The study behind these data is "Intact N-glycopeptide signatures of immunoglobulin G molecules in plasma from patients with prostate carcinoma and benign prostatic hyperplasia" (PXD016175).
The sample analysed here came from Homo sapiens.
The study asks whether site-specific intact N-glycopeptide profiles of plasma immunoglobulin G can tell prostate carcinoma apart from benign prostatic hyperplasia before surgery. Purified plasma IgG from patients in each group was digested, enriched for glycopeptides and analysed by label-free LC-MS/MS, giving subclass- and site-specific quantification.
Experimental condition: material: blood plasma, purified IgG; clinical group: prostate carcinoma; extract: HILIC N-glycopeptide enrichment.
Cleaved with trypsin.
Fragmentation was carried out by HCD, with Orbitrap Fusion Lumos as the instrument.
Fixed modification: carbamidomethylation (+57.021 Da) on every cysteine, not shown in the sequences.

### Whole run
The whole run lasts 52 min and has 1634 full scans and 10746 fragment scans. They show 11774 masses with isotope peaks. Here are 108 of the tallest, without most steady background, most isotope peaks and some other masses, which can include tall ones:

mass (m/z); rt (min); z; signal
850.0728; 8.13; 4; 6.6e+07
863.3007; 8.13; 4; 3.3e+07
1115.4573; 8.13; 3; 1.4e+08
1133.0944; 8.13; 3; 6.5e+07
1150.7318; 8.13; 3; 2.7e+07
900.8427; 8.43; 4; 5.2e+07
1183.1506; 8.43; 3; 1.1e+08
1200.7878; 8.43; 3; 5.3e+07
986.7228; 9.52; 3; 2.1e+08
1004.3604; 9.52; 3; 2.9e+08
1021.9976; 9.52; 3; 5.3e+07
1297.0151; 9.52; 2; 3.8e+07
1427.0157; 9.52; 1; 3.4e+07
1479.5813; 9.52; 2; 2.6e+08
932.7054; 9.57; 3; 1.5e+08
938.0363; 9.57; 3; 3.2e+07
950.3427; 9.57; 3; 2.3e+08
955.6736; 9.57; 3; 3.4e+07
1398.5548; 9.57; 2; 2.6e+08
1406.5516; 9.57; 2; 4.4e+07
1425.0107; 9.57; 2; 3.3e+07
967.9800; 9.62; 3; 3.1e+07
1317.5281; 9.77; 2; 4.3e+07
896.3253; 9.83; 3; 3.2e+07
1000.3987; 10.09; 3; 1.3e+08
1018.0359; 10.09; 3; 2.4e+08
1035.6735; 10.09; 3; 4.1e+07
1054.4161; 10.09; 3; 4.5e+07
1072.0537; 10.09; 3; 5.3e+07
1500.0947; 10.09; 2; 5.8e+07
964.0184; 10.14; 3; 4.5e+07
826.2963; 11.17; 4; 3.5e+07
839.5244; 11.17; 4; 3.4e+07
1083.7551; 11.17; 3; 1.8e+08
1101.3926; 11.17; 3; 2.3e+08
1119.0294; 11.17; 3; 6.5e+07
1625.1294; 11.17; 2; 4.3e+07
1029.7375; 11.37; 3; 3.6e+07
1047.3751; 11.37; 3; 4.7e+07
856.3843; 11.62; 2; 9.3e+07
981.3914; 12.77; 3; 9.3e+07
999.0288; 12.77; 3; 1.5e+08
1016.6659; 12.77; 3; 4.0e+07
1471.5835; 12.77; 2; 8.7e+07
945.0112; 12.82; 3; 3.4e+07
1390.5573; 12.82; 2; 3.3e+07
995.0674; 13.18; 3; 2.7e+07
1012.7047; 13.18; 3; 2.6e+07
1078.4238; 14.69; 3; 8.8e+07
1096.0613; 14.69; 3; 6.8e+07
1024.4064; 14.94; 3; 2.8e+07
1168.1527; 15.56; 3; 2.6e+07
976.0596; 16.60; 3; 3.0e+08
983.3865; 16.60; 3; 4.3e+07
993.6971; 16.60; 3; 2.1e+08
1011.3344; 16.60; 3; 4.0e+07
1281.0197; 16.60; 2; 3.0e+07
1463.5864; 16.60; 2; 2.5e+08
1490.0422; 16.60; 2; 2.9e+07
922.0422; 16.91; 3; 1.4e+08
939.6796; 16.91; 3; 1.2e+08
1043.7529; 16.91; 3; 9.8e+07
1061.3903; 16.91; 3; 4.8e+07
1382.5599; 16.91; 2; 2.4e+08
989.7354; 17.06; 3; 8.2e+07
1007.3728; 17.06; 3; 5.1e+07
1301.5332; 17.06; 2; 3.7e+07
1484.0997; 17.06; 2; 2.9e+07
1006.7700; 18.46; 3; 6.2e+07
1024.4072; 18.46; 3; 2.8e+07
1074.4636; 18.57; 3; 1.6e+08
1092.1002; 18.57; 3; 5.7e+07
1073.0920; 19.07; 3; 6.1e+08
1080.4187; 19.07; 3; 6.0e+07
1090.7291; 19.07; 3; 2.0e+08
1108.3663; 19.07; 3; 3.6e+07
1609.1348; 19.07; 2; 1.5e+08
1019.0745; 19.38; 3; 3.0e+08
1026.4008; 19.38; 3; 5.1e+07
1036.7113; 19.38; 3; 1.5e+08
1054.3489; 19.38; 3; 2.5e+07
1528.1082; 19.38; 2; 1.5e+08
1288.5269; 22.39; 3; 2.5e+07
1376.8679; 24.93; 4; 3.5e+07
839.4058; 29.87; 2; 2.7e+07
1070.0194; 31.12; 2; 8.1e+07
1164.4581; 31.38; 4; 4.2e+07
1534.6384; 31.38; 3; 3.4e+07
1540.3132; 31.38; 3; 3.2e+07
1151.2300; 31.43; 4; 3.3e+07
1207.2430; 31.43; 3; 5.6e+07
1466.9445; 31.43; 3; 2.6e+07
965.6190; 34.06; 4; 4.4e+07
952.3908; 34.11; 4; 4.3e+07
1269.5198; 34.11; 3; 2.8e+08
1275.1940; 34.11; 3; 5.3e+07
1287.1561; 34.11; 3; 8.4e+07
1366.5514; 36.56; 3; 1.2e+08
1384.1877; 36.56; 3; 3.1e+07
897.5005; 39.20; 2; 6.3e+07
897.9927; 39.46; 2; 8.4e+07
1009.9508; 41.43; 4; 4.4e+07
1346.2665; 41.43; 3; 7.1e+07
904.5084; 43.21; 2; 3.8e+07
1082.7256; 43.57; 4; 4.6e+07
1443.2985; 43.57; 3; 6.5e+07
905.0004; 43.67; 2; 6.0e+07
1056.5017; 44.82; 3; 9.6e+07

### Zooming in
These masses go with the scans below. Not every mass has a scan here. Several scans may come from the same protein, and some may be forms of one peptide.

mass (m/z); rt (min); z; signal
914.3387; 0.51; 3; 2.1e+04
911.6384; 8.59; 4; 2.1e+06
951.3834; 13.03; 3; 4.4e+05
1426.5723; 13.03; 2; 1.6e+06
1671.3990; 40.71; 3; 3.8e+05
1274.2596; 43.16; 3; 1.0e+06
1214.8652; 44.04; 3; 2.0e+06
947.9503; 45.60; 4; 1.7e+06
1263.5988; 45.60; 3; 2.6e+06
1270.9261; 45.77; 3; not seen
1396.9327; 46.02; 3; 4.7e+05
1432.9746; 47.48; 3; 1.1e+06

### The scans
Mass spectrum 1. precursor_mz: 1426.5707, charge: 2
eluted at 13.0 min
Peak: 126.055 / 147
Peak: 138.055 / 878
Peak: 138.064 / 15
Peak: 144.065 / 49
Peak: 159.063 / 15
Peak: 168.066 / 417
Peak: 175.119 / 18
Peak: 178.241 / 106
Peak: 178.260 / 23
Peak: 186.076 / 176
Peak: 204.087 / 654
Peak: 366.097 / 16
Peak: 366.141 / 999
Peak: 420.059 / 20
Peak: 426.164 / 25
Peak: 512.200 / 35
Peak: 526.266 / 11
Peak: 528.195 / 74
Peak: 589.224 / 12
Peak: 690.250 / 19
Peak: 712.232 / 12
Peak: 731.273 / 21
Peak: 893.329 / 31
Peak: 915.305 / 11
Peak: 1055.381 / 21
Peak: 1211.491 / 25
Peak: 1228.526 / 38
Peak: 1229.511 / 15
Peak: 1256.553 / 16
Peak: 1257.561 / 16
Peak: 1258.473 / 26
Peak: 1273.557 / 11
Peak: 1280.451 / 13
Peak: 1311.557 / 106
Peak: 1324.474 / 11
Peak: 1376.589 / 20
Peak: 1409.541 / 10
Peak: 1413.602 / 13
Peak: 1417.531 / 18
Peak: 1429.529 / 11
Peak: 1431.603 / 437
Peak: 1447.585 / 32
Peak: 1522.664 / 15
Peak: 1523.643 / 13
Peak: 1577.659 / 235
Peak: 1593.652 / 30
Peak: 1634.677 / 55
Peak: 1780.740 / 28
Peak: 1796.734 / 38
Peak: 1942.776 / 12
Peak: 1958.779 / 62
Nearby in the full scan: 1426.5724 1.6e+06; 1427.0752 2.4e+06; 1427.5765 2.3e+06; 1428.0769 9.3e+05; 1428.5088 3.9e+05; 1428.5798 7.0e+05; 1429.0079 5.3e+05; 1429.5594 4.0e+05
Interpretation: EEQFNSTYR carrying about 1679 Da of N-glycan of unsettled composition
Posterior probability: 90%
Protein: Immunoglobulin heavy constant gamma 4 (IGHG4, P01861)
Identified fragments: 175.119: y1; 526.266: y4; 138.055: oxonium HexNAc fragment; 144.065: oxonium HexNAc fragment; 168.066: oxonium HexNAc-2H2O; 186.076: oxonium HexNAc-H2O; 204.087: oxonium HexNAc; 366.141: oxonium HexHexNAc; 512.200: oxonium HexHexNAcFuc; 528.195: oxonium Hex2HexNAc; 1376.589: Y1; 1522.664: Y1+Fuc

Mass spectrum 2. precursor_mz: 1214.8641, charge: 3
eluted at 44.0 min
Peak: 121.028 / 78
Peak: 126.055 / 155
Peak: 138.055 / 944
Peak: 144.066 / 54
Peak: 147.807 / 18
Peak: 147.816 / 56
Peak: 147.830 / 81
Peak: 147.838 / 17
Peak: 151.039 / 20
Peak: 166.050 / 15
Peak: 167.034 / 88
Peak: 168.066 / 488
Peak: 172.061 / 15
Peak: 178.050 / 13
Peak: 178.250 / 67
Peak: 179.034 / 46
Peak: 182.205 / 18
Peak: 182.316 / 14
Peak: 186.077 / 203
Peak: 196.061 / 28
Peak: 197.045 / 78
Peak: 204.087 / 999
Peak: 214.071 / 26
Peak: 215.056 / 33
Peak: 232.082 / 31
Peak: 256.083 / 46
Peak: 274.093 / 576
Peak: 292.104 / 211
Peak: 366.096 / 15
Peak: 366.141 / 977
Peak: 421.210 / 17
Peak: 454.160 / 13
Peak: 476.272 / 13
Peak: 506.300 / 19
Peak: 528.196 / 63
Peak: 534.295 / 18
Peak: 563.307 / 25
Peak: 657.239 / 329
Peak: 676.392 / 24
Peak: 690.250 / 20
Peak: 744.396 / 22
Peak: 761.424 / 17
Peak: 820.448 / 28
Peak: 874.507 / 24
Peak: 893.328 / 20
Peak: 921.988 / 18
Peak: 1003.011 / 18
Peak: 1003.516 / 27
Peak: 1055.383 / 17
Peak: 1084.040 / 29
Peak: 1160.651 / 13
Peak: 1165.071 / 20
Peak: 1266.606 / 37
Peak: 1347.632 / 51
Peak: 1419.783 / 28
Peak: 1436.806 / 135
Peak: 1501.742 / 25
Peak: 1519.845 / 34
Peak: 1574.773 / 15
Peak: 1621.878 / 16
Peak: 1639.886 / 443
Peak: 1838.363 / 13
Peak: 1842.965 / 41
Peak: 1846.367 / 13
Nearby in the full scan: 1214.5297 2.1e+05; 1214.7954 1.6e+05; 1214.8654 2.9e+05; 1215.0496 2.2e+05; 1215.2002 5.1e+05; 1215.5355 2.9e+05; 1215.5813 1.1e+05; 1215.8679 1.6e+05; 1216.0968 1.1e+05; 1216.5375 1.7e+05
Interpretation: IYSGILN(HexNAc4Hex5NeuAc2)LSDITK as its M+1 isotope
Posterior probability: 90%
Protein: Plasma kallikrein (KLKB1, P03952)
Identified fragments: 476.272: y4; 563.307: y5; 676.392: y6; 1160.651: y11; 421.210: b4; 534.295: b5; 761.424: b7; 874.507: b8; 744.396: b7-NH3; 506.300: a5; 138.055: oxonium HexNAc fragment; 144.066: oxonium HexNAc fragment; 168.066: oxonium HexNAc-2H2O; 186.077: oxonium HexNAc-H2O; 204.087: oxonium HexNAc; 274.093: oxonium NeuAc-H2O; 292.104: oxonium NeuAc; 366.141: oxonium HexHexNAc; 528.196: oxonium Hex2HexNAc; 657.239: oxonium HexHexNAcNeuAc; 820.448: Y1^2; 921.988: Y2^2; 1003.011: Y3^2; 1084.040: Y4^2; 1165.071: Y5^2; 1436.806: Y0; 1639.886: Y1; 1842.965: Y2; 1003.516: Y3^2 13C

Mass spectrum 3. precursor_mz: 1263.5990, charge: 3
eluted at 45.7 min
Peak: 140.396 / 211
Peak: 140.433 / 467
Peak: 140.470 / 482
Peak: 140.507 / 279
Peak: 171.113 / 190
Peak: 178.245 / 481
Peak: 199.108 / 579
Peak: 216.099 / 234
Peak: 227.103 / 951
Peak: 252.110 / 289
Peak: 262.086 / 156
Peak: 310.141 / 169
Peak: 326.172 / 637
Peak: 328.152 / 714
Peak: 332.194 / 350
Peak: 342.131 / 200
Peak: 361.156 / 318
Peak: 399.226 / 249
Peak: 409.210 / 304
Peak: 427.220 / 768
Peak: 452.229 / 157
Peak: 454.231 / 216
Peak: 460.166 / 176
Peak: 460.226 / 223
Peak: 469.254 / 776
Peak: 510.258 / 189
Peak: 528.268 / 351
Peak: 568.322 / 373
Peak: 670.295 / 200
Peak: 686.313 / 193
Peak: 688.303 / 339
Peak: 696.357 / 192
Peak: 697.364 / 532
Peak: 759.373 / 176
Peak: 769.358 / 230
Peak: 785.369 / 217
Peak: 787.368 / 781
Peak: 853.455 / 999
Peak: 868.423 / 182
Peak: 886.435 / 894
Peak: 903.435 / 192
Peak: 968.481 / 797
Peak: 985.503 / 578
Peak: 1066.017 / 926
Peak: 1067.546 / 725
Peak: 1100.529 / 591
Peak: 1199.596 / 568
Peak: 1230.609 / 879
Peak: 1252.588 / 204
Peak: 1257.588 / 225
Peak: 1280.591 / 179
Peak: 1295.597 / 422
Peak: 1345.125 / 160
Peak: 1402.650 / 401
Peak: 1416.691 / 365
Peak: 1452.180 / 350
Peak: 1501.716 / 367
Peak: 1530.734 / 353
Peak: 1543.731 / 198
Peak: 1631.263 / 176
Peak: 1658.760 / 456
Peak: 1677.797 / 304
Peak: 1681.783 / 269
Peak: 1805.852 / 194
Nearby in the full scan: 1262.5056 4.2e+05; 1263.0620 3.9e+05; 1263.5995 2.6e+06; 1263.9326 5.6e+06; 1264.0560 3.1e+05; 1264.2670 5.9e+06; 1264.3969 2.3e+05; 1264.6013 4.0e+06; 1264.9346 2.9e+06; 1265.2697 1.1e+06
Interpretation: TPEVTCVVVDVSQEDPEVQFNWYVDGVEVHNAK
Posterior probability: 98%
Protein: Immunoglobulin heavy constant gamma 4 (IGHG4, P01861)
Identified fragments: 332.194: y3; 469.254: y4; 568.322: y5; 697.364: y6; 853.455: y8; 968.481: y9; 1067.546: y10; 1230.609: y11; 1416.691: y12; 1530.734: y13; 1677.797: y14; 1805.852: y15; 903.435: y15^2; 1066.017: y18^2; 1295.597: y22^2; 1345.125: y23^2; 1402.650: y24^2; 1452.180: y25^2; 1501.716: y26^2; 1631.263: y28^2; 1681.783: y29^2; 199.108: b2; 328.152: b3; 427.220: b4; 528.268: b5; 688.303: b6; 787.368: b7; 886.435: b8; 985.503: b9; 1100.529: b10; 1199.596: b11; 1543.731: b14; 1658.760: b15; 452.229: y4-NH3; 310.141: b3-H2O; 409.210: b4-H2O; 510.258: b5-H2O; 769.358: b7-H2O; 868.423: b8-H2O; 171.113: a2; 399.226: a4; 759.373: a7; 1257.588: p-H2O^3; 216.099: internal-SQ; 227.103: internal-PE; 252.110: internal-HN; 262.086: internal-TC; 326.172: internal-PEV; 342.131: internal-EDP; 361.156: internal-VTC; 454.231: internal-PEVQ; 460.166: internal-SQED; 460.226: internal-VTCV

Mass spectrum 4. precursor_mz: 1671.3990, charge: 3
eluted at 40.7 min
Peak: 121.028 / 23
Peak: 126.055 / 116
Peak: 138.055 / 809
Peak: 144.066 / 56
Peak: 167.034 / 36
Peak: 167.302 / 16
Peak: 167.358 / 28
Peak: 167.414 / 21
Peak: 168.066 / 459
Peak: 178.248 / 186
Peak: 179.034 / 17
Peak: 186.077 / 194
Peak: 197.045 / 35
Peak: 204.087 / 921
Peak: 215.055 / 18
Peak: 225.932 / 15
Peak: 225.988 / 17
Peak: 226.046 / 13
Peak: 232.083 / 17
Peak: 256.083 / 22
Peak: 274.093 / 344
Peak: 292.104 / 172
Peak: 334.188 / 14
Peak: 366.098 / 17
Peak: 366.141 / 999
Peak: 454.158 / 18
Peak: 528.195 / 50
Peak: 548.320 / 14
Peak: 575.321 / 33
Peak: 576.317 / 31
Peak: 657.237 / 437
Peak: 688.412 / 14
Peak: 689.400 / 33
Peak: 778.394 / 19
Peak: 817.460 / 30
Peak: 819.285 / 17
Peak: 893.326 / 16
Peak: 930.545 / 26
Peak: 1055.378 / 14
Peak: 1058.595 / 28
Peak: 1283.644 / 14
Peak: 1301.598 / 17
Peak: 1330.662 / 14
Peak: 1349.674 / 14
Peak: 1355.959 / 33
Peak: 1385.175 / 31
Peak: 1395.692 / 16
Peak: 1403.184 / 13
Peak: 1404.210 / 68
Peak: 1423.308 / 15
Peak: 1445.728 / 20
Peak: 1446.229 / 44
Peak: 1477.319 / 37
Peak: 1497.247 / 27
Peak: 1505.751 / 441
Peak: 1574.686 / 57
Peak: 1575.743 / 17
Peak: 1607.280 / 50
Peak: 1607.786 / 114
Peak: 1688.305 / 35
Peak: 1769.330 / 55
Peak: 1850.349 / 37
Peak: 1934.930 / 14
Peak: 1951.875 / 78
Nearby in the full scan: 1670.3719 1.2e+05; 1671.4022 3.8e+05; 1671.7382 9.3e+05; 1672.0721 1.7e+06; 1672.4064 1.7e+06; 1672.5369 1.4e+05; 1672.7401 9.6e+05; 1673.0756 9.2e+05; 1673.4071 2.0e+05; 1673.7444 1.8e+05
Interpretation: LEPVHLQLQCMSQEQLAQVAAN(HexNAc4Hex5NeuAc2)ATK
Posterior probability: 90%
Protein: N-acetylmuramoyl-L-alanine amidase (PGLYRP2, Q96PD5)
Identified fragments: 575.321: y6; 576.317: b5; 689.400: b6; 817.460: b7; 930.545: b8; 1058.595: b9; 1349.674: b11; 548.320: a5; 138.055: oxonium HexNAc fragment; 144.066: oxonium HexNAc fragment; 168.066: oxonium HexNAc-2H2O; 186.077: oxonium HexNAc-H2O; 204.087: oxonium HexNAc; 274.093: oxonium NeuAc-H2O; 292.104: oxonium NeuAc; 366.141: oxonium HexHexNAc; 528.195: oxonium Hex2HexNAc; 657.237: oxonium HexHexNAcNeuAc; 1404.210: Y0^2; 1505.751: Y1^2; 334.188: internal-PVH; 688.412: internal-PVHLQL

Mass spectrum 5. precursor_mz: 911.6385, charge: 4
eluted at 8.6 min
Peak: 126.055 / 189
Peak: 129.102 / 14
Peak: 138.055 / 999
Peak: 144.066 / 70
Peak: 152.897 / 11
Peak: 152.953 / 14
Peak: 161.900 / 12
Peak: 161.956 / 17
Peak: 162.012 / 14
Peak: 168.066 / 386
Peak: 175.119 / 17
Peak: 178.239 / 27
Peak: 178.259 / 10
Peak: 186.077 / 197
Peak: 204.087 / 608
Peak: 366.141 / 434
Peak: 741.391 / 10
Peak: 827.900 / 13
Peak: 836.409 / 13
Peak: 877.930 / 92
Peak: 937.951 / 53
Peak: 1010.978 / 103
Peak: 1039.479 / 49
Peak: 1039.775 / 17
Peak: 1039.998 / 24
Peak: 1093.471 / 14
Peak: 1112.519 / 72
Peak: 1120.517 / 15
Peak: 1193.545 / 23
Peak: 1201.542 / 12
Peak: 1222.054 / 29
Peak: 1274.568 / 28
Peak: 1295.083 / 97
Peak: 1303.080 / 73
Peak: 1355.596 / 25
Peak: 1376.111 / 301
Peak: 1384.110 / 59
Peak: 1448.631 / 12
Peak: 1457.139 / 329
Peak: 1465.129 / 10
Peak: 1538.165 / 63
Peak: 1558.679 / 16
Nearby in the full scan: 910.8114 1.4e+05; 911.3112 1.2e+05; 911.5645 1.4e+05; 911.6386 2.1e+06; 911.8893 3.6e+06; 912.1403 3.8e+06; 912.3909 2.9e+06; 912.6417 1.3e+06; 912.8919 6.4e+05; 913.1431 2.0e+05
Interpretation: unidentified

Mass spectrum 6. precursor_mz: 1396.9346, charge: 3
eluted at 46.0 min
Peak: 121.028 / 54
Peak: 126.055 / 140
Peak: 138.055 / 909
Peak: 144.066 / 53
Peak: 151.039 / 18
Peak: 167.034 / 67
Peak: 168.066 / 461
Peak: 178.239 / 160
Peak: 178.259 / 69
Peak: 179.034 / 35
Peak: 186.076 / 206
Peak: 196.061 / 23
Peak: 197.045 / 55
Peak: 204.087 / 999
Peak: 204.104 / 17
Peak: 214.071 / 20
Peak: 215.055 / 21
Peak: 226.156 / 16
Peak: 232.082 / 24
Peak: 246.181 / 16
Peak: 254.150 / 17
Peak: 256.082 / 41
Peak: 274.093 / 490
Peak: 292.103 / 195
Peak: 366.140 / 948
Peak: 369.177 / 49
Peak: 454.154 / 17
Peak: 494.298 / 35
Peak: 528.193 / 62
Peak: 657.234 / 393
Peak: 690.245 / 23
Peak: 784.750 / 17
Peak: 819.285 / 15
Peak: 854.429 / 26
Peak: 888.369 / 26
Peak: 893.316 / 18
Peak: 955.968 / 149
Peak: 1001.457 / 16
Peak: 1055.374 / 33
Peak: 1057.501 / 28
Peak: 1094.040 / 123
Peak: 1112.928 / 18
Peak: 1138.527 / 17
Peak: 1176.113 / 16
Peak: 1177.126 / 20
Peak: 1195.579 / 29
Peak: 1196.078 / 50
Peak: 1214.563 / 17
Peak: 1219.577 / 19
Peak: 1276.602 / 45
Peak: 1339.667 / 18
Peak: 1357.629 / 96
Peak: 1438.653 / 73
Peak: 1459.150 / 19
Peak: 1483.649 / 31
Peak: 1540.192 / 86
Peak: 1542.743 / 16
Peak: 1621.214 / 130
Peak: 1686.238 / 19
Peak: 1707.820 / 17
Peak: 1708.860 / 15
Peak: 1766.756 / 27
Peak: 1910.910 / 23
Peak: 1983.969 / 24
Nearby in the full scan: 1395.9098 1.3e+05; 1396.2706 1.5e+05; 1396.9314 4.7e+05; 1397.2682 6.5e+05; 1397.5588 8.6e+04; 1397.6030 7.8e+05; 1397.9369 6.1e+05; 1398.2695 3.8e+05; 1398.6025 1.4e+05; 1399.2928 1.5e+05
Interpretation: IYPGVDFGGEELN(HexNAc4Hex5NeuAc2)VTFVK
Posterior probability: 90%
Protein: Plasma kallikrein (KLKB1, P03952)
Identified fragments: 246.181: y2; 494.298: y4; 1339.667: y12; 854.429: y16^2; 138.055: oxonium HexNAc fragment; 144.066: oxonium HexNAc fragment; 168.066: oxonium HexNAc-2H2O; 186.076: oxonium HexNAc-H2O; 204.087: oxonium HexNAc; 274.093: oxonium NeuAc-H2O; 292.103: oxonium NeuAc; 366.140: oxonium HexHexNAc; 528.193: oxonium Hex2HexNAc; 657.234: oxonium HexHexNAcNeuAc; 1094.040: Y1^2; 1195.579: Y2^2; 1276.602: Y3^2; 1357.629: Y4^2; 1438.653: Y5^2; 1983.969: Y0; 254.150: internal-PGV; 369.177: internal-PGVD; 1196.078: Y2^2 13C

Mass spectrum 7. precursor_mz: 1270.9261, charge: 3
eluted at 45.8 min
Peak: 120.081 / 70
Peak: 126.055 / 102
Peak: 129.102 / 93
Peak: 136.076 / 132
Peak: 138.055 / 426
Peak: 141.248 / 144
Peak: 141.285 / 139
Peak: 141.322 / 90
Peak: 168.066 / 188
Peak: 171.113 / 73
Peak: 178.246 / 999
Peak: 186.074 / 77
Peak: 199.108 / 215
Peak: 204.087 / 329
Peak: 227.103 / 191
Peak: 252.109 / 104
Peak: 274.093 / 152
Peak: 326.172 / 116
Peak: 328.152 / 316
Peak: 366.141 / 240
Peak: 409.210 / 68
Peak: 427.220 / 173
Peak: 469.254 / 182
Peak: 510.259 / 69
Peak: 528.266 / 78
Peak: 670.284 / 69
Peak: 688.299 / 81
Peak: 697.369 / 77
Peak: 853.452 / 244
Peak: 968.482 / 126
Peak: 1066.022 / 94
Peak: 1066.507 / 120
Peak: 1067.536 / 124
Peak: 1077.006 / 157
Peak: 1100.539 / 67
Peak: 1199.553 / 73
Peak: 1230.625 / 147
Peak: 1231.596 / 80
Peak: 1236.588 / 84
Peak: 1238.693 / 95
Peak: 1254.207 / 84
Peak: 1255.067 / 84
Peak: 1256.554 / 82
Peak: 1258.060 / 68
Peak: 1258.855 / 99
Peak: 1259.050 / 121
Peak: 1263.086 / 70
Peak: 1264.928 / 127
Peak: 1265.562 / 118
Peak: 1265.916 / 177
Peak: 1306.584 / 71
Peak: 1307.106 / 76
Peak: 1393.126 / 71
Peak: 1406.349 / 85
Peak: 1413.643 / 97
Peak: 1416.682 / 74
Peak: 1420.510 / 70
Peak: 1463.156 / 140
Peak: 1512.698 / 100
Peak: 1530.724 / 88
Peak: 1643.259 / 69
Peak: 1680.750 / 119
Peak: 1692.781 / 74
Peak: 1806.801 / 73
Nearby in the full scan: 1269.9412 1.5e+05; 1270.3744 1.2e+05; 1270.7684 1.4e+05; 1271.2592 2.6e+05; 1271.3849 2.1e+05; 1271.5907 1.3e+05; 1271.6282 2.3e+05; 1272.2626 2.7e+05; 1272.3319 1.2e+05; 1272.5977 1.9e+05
Against scan 3, the neutral mass is about 21.98 Da heavier. Shared peaks include that scan's y6, y8, y9, y10, y11, y12, y13 and y18^2. Shifted by that mass, divided by the ion's charge: that scan's b15 to 1680.750, y22^2 to 1306.584, y24^2 to 1413.643, y25^2 to 1463.156, y26^2 to 1512.698.
Interpretation: TPEVTCVVVDVSQEDPEVQFNWYVDGVEVHNAK and a sodium ion in place of a proton (+21.982 Da), position not fixed by the fragments
Posterior probability: 90%
Protein: Immunoglobulin heavy constant gamma 4 (IGHG4, P01861)
Identified fragments: 469.254: y4; 697.369: y6; 853.452: y8; 968.482: y9; 1067.536: y10; 1230.625: y11; 1416.682: y12; 1530.724: y13; 1066.022: y18^2; 1263.086: y21^2; 1306.584: y22^2; 1413.643: y24^2; 1463.156: y25^2; 1512.698: y26^2; 1692.781: y29^2; 1806.801: y31^2; 199.108: b2; 328.152: b3; 427.220: b4; 528.266: b5; 688.299: b6; 1100.539: b10; 1680.750: b15; 129.102: y1-H2O; 409.210: b4-H2O; 510.259: b5-H2O; 670.284: b6-H2O; 171.113: a2; 1264.928: p-H2O^3; 326.172: internal-PEV; 120.081: immonium F; 136.076: immonium Y

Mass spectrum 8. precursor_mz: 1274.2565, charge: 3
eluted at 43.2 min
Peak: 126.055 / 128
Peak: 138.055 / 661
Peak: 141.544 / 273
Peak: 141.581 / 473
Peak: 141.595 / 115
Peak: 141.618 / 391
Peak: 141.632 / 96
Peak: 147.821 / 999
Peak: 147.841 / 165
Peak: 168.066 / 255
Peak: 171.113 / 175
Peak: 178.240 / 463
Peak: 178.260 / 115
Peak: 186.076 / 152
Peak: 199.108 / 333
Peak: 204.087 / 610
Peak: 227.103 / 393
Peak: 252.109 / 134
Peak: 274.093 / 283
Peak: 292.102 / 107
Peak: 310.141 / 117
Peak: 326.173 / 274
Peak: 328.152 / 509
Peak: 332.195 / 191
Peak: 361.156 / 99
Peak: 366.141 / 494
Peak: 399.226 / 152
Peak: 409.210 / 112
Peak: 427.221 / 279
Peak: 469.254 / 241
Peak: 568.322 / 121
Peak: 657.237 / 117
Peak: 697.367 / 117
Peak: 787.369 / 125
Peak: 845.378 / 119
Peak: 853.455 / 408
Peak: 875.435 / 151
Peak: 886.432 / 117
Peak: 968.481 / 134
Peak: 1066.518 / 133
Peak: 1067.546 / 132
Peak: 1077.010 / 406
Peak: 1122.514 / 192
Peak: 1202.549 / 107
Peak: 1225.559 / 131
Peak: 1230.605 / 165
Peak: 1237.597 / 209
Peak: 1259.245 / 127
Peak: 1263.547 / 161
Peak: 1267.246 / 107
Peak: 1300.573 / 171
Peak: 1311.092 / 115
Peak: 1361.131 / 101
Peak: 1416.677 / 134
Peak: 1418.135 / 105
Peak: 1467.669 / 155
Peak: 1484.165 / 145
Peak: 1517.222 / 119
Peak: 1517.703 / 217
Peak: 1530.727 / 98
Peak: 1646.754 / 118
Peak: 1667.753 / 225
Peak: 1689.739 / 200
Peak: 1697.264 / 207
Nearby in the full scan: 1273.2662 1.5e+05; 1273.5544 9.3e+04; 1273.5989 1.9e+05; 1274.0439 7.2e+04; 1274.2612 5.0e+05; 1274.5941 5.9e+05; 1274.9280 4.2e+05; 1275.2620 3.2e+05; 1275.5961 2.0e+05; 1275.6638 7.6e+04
Interpretation: no reliable match

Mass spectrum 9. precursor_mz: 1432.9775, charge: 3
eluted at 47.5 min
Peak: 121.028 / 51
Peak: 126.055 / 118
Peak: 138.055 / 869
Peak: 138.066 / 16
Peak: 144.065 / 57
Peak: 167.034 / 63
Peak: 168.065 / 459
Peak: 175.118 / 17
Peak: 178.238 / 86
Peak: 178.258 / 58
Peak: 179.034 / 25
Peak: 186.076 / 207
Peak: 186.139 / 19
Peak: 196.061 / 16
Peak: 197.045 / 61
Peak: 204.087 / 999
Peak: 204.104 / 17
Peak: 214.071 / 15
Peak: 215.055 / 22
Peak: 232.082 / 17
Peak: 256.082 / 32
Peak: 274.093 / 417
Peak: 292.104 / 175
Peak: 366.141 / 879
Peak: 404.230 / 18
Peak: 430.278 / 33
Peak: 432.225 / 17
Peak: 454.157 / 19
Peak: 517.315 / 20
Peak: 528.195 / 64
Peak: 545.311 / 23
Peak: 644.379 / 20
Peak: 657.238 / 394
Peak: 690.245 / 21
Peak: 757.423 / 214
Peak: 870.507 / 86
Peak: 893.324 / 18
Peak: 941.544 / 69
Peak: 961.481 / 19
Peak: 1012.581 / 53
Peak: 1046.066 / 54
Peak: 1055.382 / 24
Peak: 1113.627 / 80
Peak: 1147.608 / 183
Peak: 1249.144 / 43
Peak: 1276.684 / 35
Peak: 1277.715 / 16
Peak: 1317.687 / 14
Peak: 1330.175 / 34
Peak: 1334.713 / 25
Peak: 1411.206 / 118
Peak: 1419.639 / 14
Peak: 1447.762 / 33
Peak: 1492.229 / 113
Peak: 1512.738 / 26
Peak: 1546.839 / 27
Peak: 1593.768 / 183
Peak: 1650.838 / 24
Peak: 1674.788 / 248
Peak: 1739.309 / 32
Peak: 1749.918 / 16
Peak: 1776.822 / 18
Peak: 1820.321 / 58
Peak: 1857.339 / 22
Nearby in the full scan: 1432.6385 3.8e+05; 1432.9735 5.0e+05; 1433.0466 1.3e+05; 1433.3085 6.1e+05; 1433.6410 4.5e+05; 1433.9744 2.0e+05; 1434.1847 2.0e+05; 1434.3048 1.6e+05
Interpretation: GFGVAIVGN(HexNAc4Hex5NeuAc2)YTAALPTEAALR as its M+1 isotope
Posterior probability: 90%
Protein: N-acetylmuramoyl-L-alanine amidase (PGLYRP2, Q96PD5)
Identified fragments: 175.118: y1; 430.278: y4; 757.423: y7; 870.507: y8; 941.544: y9; 1012.581: y10; 1113.627: y11; 1276.684: y12; 1447.762: y14; 1546.839: y15; 432.225: b5; 545.311: b6; 644.379: b7; 1334.713: b14; 961.481: b10-NH3; 1317.687: b14-NH3; 404.230: a5; 517.315: a6; 138.055: oxonium HexNAc fragment; 144.065: oxonium HexNAc fragment; 168.065: oxonium HexNAc-2H2O; 186.076: oxonium HexNAc-H2O; 204.087: oxonium HexNAc; 274.093: oxonium NeuAc-H2O; 292.104: oxonium NeuAc; 366.141: oxonium HexHexNAc; 528.195: oxonium Hex2HexNAc; 657.238: oxonium HexHexNAcNeuAc; 1046.066: Y0^2; 1147.608: Y1^2; 1249.144: Y2^2; 1330.175: Y3^2; 1411.206: Y4^2; 1492.229: Y5^2

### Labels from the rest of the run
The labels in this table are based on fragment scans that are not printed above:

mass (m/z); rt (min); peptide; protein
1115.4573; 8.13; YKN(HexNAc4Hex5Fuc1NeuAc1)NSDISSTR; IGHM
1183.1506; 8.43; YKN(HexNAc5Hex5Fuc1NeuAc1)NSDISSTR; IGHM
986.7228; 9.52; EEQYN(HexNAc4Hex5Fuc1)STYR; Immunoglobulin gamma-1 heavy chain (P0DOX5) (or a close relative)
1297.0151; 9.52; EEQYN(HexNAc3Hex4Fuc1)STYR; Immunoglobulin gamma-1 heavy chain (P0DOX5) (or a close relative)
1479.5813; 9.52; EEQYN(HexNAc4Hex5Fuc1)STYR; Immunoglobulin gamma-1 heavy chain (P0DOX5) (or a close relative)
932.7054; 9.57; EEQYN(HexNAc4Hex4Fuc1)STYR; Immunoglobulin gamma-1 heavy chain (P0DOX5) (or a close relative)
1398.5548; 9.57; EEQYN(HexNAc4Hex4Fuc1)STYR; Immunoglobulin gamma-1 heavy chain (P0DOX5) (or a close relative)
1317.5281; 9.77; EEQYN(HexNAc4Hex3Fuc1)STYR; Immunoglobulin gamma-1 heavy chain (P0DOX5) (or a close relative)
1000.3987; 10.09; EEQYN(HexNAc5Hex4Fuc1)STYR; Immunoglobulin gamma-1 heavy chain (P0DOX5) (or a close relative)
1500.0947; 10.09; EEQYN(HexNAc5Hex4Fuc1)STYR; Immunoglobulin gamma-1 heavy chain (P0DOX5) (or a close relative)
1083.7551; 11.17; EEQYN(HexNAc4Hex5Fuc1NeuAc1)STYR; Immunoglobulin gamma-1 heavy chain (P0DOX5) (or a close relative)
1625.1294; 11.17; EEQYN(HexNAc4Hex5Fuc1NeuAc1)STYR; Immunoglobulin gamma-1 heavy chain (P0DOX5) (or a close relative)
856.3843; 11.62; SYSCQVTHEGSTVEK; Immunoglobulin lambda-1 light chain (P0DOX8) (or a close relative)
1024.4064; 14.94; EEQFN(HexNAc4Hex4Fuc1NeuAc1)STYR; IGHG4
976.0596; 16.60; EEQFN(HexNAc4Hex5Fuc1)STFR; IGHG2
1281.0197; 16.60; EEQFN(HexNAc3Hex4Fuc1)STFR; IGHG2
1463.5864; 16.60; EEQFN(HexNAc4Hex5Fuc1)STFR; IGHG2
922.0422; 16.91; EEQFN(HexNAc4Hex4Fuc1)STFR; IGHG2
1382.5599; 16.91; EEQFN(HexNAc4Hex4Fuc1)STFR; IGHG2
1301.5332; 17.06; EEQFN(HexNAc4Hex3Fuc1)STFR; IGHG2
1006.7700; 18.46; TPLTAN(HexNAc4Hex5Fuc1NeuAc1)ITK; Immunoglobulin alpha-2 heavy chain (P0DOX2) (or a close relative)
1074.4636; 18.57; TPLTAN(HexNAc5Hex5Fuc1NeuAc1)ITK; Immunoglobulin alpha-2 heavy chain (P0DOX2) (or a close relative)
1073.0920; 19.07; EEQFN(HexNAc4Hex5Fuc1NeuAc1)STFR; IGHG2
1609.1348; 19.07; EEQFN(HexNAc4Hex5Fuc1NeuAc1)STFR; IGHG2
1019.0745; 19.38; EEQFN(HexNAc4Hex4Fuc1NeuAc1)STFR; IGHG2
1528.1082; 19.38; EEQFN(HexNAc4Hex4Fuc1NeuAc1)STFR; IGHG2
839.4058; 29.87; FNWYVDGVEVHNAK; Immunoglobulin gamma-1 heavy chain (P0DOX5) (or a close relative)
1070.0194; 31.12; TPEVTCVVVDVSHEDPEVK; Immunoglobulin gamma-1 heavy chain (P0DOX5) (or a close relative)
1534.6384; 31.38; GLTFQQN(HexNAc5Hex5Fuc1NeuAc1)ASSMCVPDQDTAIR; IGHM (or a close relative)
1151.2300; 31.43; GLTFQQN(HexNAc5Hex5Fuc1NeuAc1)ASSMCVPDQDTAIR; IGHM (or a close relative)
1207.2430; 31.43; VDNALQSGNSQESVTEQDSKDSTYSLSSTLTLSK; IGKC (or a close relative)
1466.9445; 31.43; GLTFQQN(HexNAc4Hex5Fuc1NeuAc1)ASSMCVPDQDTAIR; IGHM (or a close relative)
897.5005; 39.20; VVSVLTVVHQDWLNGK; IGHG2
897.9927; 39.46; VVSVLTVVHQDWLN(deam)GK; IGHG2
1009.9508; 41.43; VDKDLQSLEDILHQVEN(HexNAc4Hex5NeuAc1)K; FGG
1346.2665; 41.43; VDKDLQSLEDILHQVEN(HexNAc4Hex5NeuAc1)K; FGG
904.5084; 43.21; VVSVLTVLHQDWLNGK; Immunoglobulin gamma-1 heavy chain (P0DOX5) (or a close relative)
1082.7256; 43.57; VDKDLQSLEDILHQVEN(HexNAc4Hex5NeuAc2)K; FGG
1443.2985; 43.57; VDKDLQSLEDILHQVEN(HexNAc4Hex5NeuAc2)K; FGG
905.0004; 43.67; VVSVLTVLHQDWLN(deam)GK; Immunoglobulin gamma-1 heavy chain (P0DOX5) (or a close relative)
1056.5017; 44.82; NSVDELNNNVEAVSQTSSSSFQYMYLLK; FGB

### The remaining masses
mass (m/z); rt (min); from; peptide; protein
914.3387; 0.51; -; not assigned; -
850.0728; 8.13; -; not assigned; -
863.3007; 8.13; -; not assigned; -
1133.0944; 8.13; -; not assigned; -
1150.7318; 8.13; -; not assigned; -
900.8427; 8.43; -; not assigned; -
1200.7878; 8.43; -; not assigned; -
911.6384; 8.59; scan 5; not assigned; -
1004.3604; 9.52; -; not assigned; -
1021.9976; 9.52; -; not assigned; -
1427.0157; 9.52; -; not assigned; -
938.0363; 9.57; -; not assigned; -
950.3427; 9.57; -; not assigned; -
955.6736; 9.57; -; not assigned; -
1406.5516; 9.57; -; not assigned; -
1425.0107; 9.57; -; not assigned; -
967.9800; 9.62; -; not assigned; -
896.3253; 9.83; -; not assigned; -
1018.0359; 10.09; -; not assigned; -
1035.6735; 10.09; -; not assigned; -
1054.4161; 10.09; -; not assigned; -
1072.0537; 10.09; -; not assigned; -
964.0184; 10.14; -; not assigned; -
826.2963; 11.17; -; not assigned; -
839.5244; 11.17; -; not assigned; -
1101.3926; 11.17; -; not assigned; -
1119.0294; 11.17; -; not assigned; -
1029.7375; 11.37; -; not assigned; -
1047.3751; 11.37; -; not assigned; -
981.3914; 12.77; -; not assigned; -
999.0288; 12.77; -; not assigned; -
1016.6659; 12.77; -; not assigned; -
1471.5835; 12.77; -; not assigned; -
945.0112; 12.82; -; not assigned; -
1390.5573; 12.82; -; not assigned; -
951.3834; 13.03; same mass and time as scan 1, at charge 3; EEQFNSTYR, glycosylated (about 1679 Da of glycan, composition uncertain); IGHG4
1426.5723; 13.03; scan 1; EEQFNSTYR plus an N-glycan near 1679 Da; its composition is open; IGHG4
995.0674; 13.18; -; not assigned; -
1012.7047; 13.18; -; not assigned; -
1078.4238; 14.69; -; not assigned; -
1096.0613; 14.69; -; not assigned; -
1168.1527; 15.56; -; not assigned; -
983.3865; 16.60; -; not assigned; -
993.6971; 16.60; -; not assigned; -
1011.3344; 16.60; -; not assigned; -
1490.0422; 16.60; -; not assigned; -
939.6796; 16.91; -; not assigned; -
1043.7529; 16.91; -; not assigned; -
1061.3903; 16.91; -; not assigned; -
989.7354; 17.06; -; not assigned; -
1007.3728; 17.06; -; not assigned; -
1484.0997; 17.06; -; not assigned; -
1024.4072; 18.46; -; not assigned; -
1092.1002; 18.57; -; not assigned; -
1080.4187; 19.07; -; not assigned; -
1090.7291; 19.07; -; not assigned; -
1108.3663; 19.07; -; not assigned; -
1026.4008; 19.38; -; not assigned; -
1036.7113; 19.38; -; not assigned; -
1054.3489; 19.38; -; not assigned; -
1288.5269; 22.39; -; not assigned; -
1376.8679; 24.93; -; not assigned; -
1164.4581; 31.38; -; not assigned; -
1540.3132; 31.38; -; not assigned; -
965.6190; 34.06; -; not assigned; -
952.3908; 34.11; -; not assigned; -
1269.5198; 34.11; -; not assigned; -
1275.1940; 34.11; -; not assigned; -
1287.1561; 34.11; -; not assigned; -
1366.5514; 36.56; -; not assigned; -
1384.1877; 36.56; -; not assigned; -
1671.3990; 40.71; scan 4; LEPVHLQLQCMSQEQLAQVAAN(HexNAc4Hex5NeuAc2)ATK; PGLYRP2
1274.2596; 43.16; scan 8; not assigned; -
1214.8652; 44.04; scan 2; IYSGILN(HexNAc4Hex5NeuAc2)LSDITK as its M+1 isotope; KLKB1
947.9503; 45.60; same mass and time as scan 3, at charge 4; TPEVTCVVVDVSQEDPEVQFNWYVDGVEVHNAK; IGHG4
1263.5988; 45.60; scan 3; TPEVTCVVVDVSQEDPEVQFNWYVDGVEVHNAK; IGHG4
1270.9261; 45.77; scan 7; TPEVTCVVVDVSQEDPEVQFNWYVDGVEVHNAK with a sodium ion in place of a proton (+21.982 Da) (unlocalised); IGHG4
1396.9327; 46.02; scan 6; IYPGVDFGGEELN(HexNAc4Hex5NeuAc2)VTFVK; KLKB1
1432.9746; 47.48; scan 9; GFGVAIVGN(HexNAc4Hex5NeuAc2)YTAALPTEAALR as its M+1 isotope; PGLYRP2

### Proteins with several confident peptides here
- Scans 1, 3 and 7: 2 peptides of Immunoglobulin heavy constant gamma 4 (IGHG4, P01861). These scans cover residues 136-168 and 173-181 of its 396 residues.
- Scans 2 and 6: 2 peptides of Plasma kallikrein (KLKB1, P03952). These scans cover residues 296-313 and 447-459 of its 638 residues.
- Scans 4 and 9: 2 peptides of N-acetylmuramoyl-L-alanine amidase (PGLYRP2, Q96PD5). These scans cover residues 346-370 and 477-497 of its 576 residues.